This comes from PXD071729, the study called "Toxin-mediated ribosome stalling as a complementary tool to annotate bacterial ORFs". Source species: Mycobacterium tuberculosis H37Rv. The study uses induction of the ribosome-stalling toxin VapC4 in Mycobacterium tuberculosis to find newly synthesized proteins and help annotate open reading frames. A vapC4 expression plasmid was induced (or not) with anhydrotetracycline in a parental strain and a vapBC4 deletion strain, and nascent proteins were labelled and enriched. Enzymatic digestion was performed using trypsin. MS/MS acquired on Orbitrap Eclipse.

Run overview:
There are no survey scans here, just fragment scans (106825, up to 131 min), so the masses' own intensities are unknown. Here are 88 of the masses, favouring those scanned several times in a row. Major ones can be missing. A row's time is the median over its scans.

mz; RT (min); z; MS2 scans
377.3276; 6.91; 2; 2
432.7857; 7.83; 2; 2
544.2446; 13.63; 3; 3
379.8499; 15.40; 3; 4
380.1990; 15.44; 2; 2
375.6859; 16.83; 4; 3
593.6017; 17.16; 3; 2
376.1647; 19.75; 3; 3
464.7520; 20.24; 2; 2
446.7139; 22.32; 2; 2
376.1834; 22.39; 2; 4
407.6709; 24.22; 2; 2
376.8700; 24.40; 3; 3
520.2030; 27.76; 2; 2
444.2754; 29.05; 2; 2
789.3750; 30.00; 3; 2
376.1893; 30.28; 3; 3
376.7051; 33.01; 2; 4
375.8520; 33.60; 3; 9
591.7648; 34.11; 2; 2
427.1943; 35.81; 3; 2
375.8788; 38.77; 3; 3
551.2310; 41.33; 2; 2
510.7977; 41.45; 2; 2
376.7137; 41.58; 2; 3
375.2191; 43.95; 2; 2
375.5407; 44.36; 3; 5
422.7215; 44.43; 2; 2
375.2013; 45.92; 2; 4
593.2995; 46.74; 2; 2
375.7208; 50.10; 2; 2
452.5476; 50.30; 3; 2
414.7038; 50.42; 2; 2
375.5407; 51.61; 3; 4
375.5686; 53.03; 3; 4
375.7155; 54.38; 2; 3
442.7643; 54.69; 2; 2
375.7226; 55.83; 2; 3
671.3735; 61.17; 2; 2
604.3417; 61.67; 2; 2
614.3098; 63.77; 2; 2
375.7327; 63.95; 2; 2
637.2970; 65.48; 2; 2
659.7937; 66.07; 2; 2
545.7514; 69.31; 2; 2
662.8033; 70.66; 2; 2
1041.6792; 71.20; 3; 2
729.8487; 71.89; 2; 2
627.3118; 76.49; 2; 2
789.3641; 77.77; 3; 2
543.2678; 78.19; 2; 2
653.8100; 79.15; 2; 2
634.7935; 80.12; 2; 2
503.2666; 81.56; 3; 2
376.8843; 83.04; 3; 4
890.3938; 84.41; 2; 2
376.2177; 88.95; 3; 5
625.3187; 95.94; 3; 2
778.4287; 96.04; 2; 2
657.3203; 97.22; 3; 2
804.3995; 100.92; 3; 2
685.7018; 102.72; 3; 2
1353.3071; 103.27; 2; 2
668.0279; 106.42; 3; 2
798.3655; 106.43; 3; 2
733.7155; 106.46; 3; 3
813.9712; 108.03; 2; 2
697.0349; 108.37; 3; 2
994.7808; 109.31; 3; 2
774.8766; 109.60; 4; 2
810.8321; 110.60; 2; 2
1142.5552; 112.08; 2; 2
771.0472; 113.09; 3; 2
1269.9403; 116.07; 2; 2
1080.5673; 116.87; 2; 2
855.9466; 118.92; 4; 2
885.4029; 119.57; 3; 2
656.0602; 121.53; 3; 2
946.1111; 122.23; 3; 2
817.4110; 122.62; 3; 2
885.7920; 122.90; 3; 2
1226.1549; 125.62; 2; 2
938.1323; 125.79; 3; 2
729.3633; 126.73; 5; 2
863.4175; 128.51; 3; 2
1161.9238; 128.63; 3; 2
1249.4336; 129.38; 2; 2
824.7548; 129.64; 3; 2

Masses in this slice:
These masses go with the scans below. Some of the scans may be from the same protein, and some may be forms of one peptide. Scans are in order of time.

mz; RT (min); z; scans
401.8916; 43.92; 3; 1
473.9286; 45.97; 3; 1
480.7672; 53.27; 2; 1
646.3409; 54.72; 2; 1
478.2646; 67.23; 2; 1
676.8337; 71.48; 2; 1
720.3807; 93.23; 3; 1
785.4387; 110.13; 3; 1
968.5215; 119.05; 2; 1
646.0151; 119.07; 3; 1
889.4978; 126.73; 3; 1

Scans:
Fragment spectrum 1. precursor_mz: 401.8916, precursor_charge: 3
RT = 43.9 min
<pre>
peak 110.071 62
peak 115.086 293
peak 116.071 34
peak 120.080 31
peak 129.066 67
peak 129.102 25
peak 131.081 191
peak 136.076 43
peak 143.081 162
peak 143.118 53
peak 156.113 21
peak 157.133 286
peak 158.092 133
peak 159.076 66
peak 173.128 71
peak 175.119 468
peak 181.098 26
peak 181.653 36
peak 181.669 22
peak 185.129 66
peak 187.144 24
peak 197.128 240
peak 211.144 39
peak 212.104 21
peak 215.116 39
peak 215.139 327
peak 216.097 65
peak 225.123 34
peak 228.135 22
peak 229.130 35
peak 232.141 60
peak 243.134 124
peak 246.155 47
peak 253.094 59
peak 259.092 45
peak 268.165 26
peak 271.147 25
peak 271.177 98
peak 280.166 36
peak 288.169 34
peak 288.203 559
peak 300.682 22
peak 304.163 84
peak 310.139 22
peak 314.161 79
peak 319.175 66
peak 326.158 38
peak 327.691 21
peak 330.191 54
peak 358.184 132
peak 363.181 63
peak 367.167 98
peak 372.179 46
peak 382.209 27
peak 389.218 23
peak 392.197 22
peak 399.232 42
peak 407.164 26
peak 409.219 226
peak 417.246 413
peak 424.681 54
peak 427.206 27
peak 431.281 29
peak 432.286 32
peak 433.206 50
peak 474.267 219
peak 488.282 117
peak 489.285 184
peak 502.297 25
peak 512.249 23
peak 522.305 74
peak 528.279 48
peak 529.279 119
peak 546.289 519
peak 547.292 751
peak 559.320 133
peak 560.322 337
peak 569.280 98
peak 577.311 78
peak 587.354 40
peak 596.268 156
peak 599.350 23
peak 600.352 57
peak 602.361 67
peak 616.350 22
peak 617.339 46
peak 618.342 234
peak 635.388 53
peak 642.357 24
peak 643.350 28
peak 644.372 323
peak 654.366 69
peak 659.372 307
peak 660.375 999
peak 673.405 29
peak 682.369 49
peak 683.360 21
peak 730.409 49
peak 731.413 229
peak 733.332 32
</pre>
Best hit: SRNPNLIYAR
Conf.: 90%
Alternatives: -
Source protein: Probable fatty acyl-CoA transferase Rv3272 (Rv3272, P96877)
Fragment annotation:
ion	m/z
y1	175.12
y2	246.16
y3	409.22
y4	522.31
y5	635.39
b3	358.18
b5	569.28
b6	682.37
y1-NH3	158.09
y2-NH3	229.13
y3-NH3	392.20
b7-H2O 2+	389.22
a3	330.19
a6	654.37
imm Y	136.08

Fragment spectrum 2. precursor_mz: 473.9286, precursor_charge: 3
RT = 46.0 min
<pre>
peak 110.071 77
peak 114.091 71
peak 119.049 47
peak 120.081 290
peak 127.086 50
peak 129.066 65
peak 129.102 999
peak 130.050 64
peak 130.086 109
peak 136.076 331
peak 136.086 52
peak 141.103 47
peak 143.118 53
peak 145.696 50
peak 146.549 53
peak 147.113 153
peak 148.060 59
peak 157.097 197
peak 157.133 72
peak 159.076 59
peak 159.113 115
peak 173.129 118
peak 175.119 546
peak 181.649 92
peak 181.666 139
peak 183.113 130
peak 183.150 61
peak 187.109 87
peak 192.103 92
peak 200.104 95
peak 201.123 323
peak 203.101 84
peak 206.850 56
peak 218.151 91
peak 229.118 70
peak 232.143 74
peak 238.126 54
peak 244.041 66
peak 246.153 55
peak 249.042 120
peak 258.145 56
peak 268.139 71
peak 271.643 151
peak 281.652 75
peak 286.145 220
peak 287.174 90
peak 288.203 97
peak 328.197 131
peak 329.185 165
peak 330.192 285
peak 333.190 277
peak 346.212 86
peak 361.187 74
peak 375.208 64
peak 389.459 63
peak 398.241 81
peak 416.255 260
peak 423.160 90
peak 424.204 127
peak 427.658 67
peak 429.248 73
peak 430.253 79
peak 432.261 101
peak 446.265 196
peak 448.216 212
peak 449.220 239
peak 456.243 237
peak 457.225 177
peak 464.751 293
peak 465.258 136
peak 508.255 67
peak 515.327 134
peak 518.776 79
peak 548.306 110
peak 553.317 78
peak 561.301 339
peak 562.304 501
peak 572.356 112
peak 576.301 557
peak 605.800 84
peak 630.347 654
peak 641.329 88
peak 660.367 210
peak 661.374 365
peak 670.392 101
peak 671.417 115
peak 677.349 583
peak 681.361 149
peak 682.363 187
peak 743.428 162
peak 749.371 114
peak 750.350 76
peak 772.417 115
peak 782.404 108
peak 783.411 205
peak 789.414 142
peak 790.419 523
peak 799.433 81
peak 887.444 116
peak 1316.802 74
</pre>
Best hit: KSVTVDLTTEQAK
Conf.: 99%
Alternatives: -
Source protein: Probable fatty acyl-CoA transferase Rv3272 (Rv3272, P96877)
Fragment annotation:
ion	m/z
y1	147.11
y2	218.15
y3	346.21
y4 2+	238.13
y5	576.30
y6	677.35
y7	790.42
b4	416.26
b5	515.33
b6	630.35
b7	743.43
y1-H2O	129.10
y1-NH3	130.09
y2-NH3	201.12
y3-H2O	328.20
y3-NH3	329.19
y7-H2O	772.42
y8-H2O	887.44
b4-H2O	398.24
b9-NH3 2+	464.75
Likely also present: GVEVIDTGR, 2+, precursor 473.25. Ions: b2 157.10, y1 175.12, y2 232.14, y3 333.19, y4 448.22, y5 561.30, y6 660.37, y7 789.41

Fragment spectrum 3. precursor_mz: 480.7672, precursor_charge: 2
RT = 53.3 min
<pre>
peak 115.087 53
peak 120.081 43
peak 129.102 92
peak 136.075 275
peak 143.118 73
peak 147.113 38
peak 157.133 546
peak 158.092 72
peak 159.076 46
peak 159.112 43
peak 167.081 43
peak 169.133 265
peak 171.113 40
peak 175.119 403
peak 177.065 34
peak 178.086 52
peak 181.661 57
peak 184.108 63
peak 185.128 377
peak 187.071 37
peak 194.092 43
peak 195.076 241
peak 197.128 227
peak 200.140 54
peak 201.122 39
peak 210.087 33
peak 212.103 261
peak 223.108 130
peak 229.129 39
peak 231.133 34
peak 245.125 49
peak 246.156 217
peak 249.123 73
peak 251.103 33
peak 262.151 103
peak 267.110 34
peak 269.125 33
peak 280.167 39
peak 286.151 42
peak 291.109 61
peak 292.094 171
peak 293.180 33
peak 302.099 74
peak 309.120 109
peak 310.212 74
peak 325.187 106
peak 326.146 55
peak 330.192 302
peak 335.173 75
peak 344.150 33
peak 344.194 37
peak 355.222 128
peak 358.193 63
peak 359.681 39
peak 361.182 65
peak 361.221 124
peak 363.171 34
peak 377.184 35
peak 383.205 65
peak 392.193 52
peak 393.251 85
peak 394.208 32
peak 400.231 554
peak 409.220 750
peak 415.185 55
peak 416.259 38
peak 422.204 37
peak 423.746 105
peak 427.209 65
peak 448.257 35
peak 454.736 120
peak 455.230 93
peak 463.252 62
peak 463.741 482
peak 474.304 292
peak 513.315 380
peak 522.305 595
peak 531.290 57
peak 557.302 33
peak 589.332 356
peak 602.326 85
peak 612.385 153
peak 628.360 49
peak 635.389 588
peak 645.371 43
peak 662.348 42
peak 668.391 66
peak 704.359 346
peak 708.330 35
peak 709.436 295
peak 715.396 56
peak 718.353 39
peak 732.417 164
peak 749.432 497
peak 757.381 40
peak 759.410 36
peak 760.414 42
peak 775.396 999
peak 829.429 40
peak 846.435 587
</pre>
Against scan 1, this peptide measures about 243.13 Da lighter. The peaks in common include that scan's y1, y2, y3, y4 and y5. Shifted by that mass: that scan's b5 to 326.15 (b3 here).
Best hit: NPNLIYAR
Conf.: 99%
Alternatives: -
Source protein: Probable fatty acyl-CoA transferase Rv3272 (Rv3272, P96877)
Fragment annotation:
ion	m/z
y1	175.12
y2	246.16
y3	409.22
y4	522.31
y5	635.39
y6	749.43
y7 2+	423.75
b2	212.10
b3	326.15
y1-NH3	158.09
y2-NH3	229.13
y3-NH3	392.19
b2-H2O	194.09
b2-NH3	195.08
b3-NH3	309.12
b4-NH3	422.20
a2	184.11
int. PNL	325.19
imm Y	136.08
Likely also present: LAADDLVSR, 2+, precursor 480.26. Ions: b2 185.13, y2 262.15, y3 361.22, y4 474.30, y5 589.33, y6 704.36, y7 775.40, y8 846.44

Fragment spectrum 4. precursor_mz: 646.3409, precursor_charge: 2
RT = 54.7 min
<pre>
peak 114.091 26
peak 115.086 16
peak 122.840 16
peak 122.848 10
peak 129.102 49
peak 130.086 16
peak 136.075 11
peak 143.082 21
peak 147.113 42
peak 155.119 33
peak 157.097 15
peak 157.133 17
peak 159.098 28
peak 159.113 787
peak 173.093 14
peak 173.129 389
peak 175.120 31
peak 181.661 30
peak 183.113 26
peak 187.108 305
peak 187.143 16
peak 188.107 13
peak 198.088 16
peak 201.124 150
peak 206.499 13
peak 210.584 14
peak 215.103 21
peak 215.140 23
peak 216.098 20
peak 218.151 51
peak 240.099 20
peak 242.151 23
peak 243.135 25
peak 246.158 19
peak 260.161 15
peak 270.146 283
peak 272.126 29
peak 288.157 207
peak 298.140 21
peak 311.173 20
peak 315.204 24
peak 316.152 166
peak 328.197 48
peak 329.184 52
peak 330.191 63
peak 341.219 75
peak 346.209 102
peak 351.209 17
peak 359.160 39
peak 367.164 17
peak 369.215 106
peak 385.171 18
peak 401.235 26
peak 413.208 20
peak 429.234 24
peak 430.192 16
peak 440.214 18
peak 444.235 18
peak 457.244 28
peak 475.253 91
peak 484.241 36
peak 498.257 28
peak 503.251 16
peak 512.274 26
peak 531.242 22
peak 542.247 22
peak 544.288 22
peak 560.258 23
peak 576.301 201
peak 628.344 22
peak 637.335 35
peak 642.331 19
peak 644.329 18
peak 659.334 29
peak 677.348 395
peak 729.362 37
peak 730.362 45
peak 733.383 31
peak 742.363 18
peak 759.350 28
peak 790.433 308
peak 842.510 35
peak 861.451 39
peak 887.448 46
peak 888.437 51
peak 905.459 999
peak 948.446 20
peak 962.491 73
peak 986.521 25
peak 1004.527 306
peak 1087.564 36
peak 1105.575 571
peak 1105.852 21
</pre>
Relative to scan 2, this peptide measures about 128.10 Da lighter. The peaks in common include scan 2's y1, y2, y3, y5, y6 and y7. Moved by the same mass: scan 2's b4 to 288.16 (b3 here).
Best hit: SVTVDLTTEQAK
Conf.: 99%
Alternatives: -
Source protein: Probable fatty acyl-CoA transferase Rv3272 (Rv3272, P96877)
Fragment annotation:
ion	m/z
y1	147.11
y2	218.15
y3	346.21
y4	475.25
y5	576.30
y6	677.35
y7	790.43
y8	905.46
y9	1004.53
y10	1105.58
b2	187.11
b3	288.16
y1-H2O	129.10
y1-NH3	130.09
y2-NH3	201.12
y3-H2O	328.20
y3-NH3	329.18
y4-H2O	457.24
y6-H2O	659.33
y8-H2O	887.45
y8-NH3	888.44
y9-H2O	986.52
y10-H2O	1087.56
y10-H2O 2+	544.29
b3-H2O	270.15
b4-H2O	369.22
b5-H2O	484.24
a2	159.11
a3	260.16
p-H2O 2+	637.34
int. LT-CO	187.14
int. VD	215.10
int. LT	215.14
int. TVD-H2O	298.14
int. TVD	316.15
int. TEQ	359.16
int. TVDL	429.23
int. TEQA	430.19

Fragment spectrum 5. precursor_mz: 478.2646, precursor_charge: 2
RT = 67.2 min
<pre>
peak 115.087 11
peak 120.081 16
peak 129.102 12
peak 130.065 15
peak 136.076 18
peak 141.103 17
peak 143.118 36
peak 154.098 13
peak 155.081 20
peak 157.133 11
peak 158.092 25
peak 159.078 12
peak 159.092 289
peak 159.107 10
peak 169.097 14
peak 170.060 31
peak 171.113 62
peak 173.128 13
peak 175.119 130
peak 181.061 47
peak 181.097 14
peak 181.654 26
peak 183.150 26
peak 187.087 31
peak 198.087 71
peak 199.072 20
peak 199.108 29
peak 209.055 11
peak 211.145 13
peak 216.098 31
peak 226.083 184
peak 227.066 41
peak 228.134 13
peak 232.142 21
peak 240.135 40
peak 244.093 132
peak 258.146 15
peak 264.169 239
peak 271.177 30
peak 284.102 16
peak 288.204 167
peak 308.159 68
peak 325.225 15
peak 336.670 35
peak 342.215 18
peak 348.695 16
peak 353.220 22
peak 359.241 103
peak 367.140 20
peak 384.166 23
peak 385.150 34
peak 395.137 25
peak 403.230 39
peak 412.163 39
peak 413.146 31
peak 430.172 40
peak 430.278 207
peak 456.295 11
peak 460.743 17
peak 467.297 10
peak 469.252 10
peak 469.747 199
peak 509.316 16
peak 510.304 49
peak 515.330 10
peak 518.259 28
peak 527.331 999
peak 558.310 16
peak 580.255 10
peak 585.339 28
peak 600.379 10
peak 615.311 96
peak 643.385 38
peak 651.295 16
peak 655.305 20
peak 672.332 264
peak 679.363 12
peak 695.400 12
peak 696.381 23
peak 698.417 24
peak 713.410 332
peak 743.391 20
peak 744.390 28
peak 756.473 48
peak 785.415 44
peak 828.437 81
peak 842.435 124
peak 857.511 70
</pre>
Best hit: LGLGPDDLR
Conf.: 99%
Alternatives: -
Source protein: Probable fatty acyl-CoA transferase Rv3272 (Rv3272, P96877)
Fragment annotation:
ion	m/z
y1	175.12
y2	288.20
y3	403.23
y4	518.26
y5	615.31
y5 2+	308.16
y6	672.33
y6 2+	336.67
y7	785.42
y8	842.44
b2	171.11
y1-NH3	158.09
y2-NH3	271.18
y6-NH3	655.31
a2	143.12
p-NH3 2+	469.75
int. GLG	228.13
Likely also present: QDWPAALR, 2+, precursor 478.75. Ions: b2 244.09, y3 359.24, b3 430.17, y4 430.28, y5 527.33, y6 713.41, y7 828.44

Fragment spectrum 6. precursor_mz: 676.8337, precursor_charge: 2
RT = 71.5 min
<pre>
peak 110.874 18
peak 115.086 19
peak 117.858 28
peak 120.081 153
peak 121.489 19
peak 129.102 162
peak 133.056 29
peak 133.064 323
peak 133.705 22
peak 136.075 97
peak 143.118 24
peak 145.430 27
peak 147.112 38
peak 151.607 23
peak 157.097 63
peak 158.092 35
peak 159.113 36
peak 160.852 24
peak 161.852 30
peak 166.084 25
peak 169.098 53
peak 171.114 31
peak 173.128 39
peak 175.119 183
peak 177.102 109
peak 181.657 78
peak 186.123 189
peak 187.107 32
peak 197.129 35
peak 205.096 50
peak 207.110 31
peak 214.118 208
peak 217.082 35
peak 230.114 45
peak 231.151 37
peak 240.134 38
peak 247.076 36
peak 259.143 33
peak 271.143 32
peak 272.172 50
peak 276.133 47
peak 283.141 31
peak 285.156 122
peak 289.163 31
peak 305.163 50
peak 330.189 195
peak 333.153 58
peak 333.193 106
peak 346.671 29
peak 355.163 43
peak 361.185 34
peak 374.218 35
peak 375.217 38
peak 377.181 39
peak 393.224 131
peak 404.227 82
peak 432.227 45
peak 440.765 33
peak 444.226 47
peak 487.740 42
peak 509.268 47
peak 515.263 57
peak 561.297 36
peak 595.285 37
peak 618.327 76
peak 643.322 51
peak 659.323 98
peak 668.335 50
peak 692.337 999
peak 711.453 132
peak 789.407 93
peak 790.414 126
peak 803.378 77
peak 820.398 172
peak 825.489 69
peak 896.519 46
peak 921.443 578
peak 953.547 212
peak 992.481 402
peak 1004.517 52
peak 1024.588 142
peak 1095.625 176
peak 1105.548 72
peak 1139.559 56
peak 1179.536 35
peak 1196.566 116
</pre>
Best hit: GVGFATQPSDAFR
Conf.: 99%
Alternatives: -
Source protein: Probable fatty acyl-CoA transferase Rv3272 (Rv3272, P96877)
Fragment annotation:
ion	m/z
y1	175.12
y3	393.22
y5	595.29
y6	692.34
y6 2+	346.67
y7	820.40
y8	921.44
y9	992.48
y10	1139.56
y11	1196.57
b2	157.10
b3	214.12
b4	361.19
b5	432.23
y1-NH3	158.09
y2-NH3	305.16
y3-H2O	375.22
y7-NH3	803.38
y9-H2O 2+	487.74
y11-NH3	1179.54
b6-H2O	515.26
b7-H2O	643.32
a2	129.10
a3	186.12
a4	333.19
a5	404.23
int. GF-CO	177.10
int. GF	205.10
int. TQ	230.11
int. GFA	276.13
int. GFAT	377.18
imm F	120.08

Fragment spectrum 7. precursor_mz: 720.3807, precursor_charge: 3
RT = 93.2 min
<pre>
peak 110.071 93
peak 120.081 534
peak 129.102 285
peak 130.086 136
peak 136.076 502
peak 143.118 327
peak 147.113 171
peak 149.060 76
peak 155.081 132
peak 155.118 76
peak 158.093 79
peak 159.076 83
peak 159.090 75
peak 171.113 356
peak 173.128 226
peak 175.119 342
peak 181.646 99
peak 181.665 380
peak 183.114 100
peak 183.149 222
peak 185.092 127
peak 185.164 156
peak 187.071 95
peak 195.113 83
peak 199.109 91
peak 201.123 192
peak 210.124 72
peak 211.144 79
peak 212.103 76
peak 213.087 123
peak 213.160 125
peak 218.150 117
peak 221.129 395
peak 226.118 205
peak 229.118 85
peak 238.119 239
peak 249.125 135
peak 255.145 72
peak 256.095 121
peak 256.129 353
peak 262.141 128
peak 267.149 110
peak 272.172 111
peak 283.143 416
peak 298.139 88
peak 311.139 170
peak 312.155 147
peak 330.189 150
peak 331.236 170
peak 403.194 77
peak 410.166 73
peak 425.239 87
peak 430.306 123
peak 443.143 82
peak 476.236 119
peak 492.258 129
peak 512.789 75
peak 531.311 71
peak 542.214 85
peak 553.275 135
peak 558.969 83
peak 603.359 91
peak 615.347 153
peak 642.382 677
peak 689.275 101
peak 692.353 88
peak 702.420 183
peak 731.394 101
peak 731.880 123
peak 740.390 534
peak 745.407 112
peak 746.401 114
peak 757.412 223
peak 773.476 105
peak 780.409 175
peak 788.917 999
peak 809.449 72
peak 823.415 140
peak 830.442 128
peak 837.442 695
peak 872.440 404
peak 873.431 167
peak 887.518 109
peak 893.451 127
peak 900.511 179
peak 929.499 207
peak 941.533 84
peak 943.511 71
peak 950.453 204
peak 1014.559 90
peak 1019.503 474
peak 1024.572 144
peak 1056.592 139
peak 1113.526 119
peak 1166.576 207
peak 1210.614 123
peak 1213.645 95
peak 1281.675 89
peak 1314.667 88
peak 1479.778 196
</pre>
Best hit: AVVTDPPPTAGEHNAVFLARP
Conf.: 99%
Alternatives: -
Source protein: Probable fatty acyl-CoA transferase Rv3272 (Rv3272, P96877)
Fragment annotation:
ion	m/z
y2	272.17
y5	603.36
y6	702.42
y7	773.48
y8	887.52
y9	1024.57
y9 2+	512.79
y12	1281.68
y14	1479.78
y14 2+	740.39
y15 2+	788.92
y16 2+	837.44
b2	171.11
y2-NH3	255.15
y14-H2O 2+	731.39
y14-NH3 2+	731.88
y15-NH3 2+	780.41
a2	143.12
imm H	110.07
imm F	120.08
Likely also present: ATTFFDDPDVLAK, 2+, precursor 720.36. Ions: y1 147.11, y2 218.15, y3 331.24, y4 430.31, y6 642.38, y7 757.41, y8 872.44, y9 1019.50, y10 1166.58

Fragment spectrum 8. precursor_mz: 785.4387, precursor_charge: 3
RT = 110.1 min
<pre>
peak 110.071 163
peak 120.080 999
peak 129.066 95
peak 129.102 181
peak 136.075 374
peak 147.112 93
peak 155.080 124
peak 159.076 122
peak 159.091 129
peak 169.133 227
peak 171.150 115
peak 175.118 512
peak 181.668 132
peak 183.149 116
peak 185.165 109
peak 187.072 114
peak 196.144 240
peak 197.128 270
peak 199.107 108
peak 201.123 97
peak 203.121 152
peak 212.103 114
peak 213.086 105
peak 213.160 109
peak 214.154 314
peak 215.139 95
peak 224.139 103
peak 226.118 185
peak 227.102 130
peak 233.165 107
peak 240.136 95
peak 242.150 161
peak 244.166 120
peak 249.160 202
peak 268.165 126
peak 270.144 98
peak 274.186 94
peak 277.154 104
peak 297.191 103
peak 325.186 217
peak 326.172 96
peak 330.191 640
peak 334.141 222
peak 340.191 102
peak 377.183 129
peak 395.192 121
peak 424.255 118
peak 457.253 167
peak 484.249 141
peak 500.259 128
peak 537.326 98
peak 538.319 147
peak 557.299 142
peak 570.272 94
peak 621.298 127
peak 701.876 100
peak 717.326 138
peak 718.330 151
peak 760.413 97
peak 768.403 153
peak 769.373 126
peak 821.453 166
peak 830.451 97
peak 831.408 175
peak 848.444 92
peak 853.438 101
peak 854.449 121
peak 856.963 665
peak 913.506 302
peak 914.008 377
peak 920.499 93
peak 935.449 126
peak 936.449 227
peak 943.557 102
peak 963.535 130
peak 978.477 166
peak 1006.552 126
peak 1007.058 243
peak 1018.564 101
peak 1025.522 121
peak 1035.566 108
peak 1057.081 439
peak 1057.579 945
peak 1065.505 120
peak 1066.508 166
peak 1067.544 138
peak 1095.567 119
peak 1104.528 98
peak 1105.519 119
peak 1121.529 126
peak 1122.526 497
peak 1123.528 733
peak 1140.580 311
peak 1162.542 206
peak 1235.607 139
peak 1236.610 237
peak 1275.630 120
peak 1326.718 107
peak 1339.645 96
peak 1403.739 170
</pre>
Best hit: QITSVLPGRPPLATYFLPNNR
Conf.: 90%
Alternatives: -
Source protein: Probable fatty acyl-CoA transferase Rv3272 (Rv3272, P96877)
Fragment annotation:
ion	m/z
y1	175.12
y4	500.26
y6	760.41
y9	1095.57
y12 2+	701.88
y15 2+	856.96
y16 2+	913.51
y18 2+	1006.55
y19 2+	1057.08
b2	242.15
y15-NH3 2+	848.44
b2-H2O	224.14
b3-H2O	325.19
b3-NH3	326.17
a2	214.15
int. LPG	268.17
imm F	120.08
imm Y	136.08
y16 2+ 13C	914.01
y18 2+ 13C	1007.06
y19 2+ 13C	1057.58

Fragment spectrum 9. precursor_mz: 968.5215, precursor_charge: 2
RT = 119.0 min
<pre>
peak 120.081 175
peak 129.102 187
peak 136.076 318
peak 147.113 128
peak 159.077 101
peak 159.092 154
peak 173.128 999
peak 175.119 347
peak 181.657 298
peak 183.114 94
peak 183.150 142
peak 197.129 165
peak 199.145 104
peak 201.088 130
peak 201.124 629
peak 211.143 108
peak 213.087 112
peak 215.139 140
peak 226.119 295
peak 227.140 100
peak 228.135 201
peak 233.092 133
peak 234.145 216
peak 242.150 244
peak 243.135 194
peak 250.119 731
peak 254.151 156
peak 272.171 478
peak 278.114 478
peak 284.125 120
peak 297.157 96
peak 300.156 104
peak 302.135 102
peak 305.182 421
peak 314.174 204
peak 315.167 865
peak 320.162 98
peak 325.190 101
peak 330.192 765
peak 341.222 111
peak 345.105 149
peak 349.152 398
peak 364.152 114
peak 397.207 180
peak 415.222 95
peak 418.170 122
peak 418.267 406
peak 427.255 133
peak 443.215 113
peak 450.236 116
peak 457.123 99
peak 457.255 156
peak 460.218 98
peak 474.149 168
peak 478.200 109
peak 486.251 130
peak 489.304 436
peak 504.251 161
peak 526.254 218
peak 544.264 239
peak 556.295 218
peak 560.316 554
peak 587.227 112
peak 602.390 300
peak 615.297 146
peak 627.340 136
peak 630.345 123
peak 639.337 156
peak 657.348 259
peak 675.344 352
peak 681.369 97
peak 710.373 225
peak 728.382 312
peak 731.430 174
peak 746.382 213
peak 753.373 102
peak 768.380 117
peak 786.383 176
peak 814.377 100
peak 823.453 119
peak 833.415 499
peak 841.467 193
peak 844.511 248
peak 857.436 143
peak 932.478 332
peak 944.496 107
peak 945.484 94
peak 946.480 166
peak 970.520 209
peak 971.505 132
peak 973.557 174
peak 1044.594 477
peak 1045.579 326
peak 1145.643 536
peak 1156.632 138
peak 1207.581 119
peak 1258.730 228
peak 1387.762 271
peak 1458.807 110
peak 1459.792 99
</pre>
Best hit: SINYAELTAELELALASK
Conf.: 99%
Alternatives: -
Source protein: Probable fatty acyl-CoA transferase Rv3272 (Rv3272, P96877)
Fragment annotation:
ion	m/z
y1	147.11
y2	234.15
y3	305.18
y4	418.27
y5	489.30
y6	602.39
y7	731.43
y8	844.51
y9	973.56
y10	1044.59
y11	1145.64
y12	1258.73
y13	1387.76
y14	1458.81
b2	201.12
b3	315.17
y1-H2O	129.10
b2-H2O	183.11
b3-H2O	297.16
b4-H2O	460.22
a2	173.13
int. TAE-H2O	284.13
int. TAE	302.14
int. AEL	314.17
int. NYA	349.15
int. YAE	364.15
int. AELT	415.22
int. LELA	427.26
int. AELE	443.22
imm Y	136.08

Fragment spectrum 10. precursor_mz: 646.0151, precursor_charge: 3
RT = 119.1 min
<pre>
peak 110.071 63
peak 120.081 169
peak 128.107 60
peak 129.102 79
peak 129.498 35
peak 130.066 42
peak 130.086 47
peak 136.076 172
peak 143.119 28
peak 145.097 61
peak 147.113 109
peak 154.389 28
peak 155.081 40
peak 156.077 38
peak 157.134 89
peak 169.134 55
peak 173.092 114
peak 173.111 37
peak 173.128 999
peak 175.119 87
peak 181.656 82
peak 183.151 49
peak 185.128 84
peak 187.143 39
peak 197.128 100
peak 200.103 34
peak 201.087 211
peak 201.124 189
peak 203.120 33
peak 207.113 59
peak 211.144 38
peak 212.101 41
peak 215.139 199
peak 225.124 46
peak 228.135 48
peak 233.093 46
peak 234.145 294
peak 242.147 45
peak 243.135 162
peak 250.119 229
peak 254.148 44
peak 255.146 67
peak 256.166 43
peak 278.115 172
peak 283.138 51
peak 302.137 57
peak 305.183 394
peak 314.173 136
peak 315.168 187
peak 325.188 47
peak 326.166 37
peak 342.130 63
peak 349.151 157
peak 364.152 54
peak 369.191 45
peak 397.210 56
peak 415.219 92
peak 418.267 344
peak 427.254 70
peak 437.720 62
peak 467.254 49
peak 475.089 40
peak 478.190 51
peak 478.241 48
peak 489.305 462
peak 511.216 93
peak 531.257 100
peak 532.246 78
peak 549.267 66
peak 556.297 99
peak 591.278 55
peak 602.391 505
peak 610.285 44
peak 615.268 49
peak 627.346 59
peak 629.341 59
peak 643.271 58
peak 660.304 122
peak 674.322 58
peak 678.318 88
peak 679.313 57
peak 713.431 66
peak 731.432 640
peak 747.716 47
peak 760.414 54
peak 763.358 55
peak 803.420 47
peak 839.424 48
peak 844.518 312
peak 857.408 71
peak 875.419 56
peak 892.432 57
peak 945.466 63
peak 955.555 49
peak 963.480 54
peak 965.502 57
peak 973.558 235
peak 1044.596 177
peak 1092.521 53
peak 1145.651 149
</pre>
The same neutral mass as scan 9, at another charge and at about the same time. Shared peaks include scan 9's y4, y5, y6, y7, y8, y9, y10 and y11.
Best hit: SINYAELTAELELALASK
Conf.: 99%
Alternatives: -
Source protein: Probable fatty acyl-CoA transferase Rv3272 (Rv3272, P96877)
Fragment annotation:
ion	m/z
y1	147.11
y2	234.15
y3	305.18
y4	418.27
y5	489.31
y6	602.39
y7	731.43
y8	844.52
y9	973.56
y10	1044.60
y11	1145.65
b2	201.12
b3	315.17
b5	549.27
b6	678.32
b9	963.48
b10	1092.52
y1-H2O	129.10
y1-NH3	130.09
y9-H2O	955.56
b5-H2O	531.26
b5-NH3	532.25
b6-H2O	660.30
b8-NH3	875.42
b9-H2O	945.47
a2	173.13
int. TA-CO	145.10
int. TA-H2O	155.08
int. LA-CO	157.13
int. TA	173.09
int. LA	185.13
int. LT-CO	187.14
int. LT-H2O	197.13
int. AE	201.09
int. LT	215.14
int. EL-H2O	225.12
int. IN	228.14
int. EL	243.14
int. NY-CO	250.12
int. ALA	256.17
int. NY	278.12
int. TAE	302.14
int. AEL	314.17
int. NYA	349.15
int. YAE	364.15
int. AELT	415.22
int. LELA	427.25
imm Y	136.08

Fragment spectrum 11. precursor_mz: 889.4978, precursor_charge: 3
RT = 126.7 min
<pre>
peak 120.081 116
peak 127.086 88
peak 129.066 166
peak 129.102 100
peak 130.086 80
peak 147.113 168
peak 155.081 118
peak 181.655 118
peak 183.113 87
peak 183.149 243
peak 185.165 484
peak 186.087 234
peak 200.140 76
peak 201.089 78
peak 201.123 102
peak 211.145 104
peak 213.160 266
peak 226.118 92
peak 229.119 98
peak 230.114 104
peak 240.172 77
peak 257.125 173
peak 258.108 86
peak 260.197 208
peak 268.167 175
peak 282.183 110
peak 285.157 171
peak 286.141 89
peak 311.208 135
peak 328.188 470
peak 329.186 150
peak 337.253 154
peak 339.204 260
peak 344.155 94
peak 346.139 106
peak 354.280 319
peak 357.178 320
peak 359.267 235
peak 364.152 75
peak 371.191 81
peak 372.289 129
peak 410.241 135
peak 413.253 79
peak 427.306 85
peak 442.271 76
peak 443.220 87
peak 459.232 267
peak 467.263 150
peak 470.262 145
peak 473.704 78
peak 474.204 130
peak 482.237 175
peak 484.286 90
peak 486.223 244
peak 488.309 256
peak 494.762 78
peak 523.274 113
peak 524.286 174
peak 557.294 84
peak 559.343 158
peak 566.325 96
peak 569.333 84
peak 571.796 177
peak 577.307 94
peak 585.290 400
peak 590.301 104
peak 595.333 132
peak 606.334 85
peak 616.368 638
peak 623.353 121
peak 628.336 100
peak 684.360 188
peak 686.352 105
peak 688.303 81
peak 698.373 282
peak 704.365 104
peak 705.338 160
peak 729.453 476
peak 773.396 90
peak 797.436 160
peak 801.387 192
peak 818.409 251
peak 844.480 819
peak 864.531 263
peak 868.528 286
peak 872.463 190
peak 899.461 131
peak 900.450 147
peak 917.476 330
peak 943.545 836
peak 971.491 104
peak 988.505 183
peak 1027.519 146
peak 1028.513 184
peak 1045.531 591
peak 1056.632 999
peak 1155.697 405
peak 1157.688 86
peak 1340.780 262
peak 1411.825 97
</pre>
Best hit: VLDFTQNVAGPLAGQVLVDLGAEVIK
Conf.: 99%
Alternatives: -
Source protein: Probable fatty acyl-CoA transferase Rv3272 (Rv3272, P96877)
Fragment annotation:
ion	m/z
y1	147.11
y2	260.20
y3	359.27
y4	488.31
y5	559.34
y6	616.37
y7	729.45
y8	844.48
y9	943.55
y10	1056.63
y11	1155.70
y13	1340.78
y14	1411.83
b2	213.16
b3	328.19
b6	704.37
b7	818.41
b8	917.48
b9	988.51
b10	1045.53
y1-H2O	129.10
y1-NH3	130.09
b6-H2O	686.35
b7-NH3	801.39
b8-H2O	899.46
b8-NH3	900.45
b9-NH3	971.49
b10-H2O	1027.52
b10-NH3	1028.51
a2	185.17
int. GP-CO	127.09
int. AG	129.07
int. GP	155.08
int. PL-CO	183.15
int. GQ	186.09
int. AE	201.09
int. LD-CO	201.12
int. PL	211.15
int. AGP	226.12
int. LD	229.12
int. TQ	230.11
int. AGQ	257.13
int. GAE	258.11
int. GPL	268.17
int. PLA	282.18
int. NVA	285.16
int. DLG	286.14
int. AGPL	339.20
int. TQN	344.16
int. DFT-H2O	346.14
int. DLGA	357.18
int. DFT	364.15
int. LGAE	371.19
int. PLAGQ	467.26
imm F	120.08

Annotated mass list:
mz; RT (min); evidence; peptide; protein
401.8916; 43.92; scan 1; SRNPNLIYAR; Rv3272
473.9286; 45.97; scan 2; KSVTVDLTTEQAK; Rv3272
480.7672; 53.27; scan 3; NPNLIYAR; Rv3272
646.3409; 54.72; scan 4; SVTVDLTTEQAK; Rv3272
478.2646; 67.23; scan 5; LGLGPDDLR; Rv3272
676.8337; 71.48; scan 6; GVGFATQPSDAFR; Rv3272
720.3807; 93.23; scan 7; AVVTDPPPTAGEHNAVFLARP; Rv3272
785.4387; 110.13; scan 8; QITSVLPGRPPLATYFLPNNR; Rv3272
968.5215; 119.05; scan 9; SINYAELTAELELALASK; Rv3272
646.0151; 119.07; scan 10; SINYAELTAELELALASK; Rv3272
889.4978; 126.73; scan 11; VLDFTQNVAGPLAGQVLVDLGAEVIK; Rv3272

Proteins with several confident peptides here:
- Scans 1, 2, 3, 4, 5, 6, 7, 8, 9, 10 and 11: 10 peptides of Probable fatty acyl-CoA transferase Rv3272 (Rv3272, P96877). These scans cover residues 15-40, 51-71, 74-86, 111-129, 243-255, 296-313 and 374-394 of its 394 residues.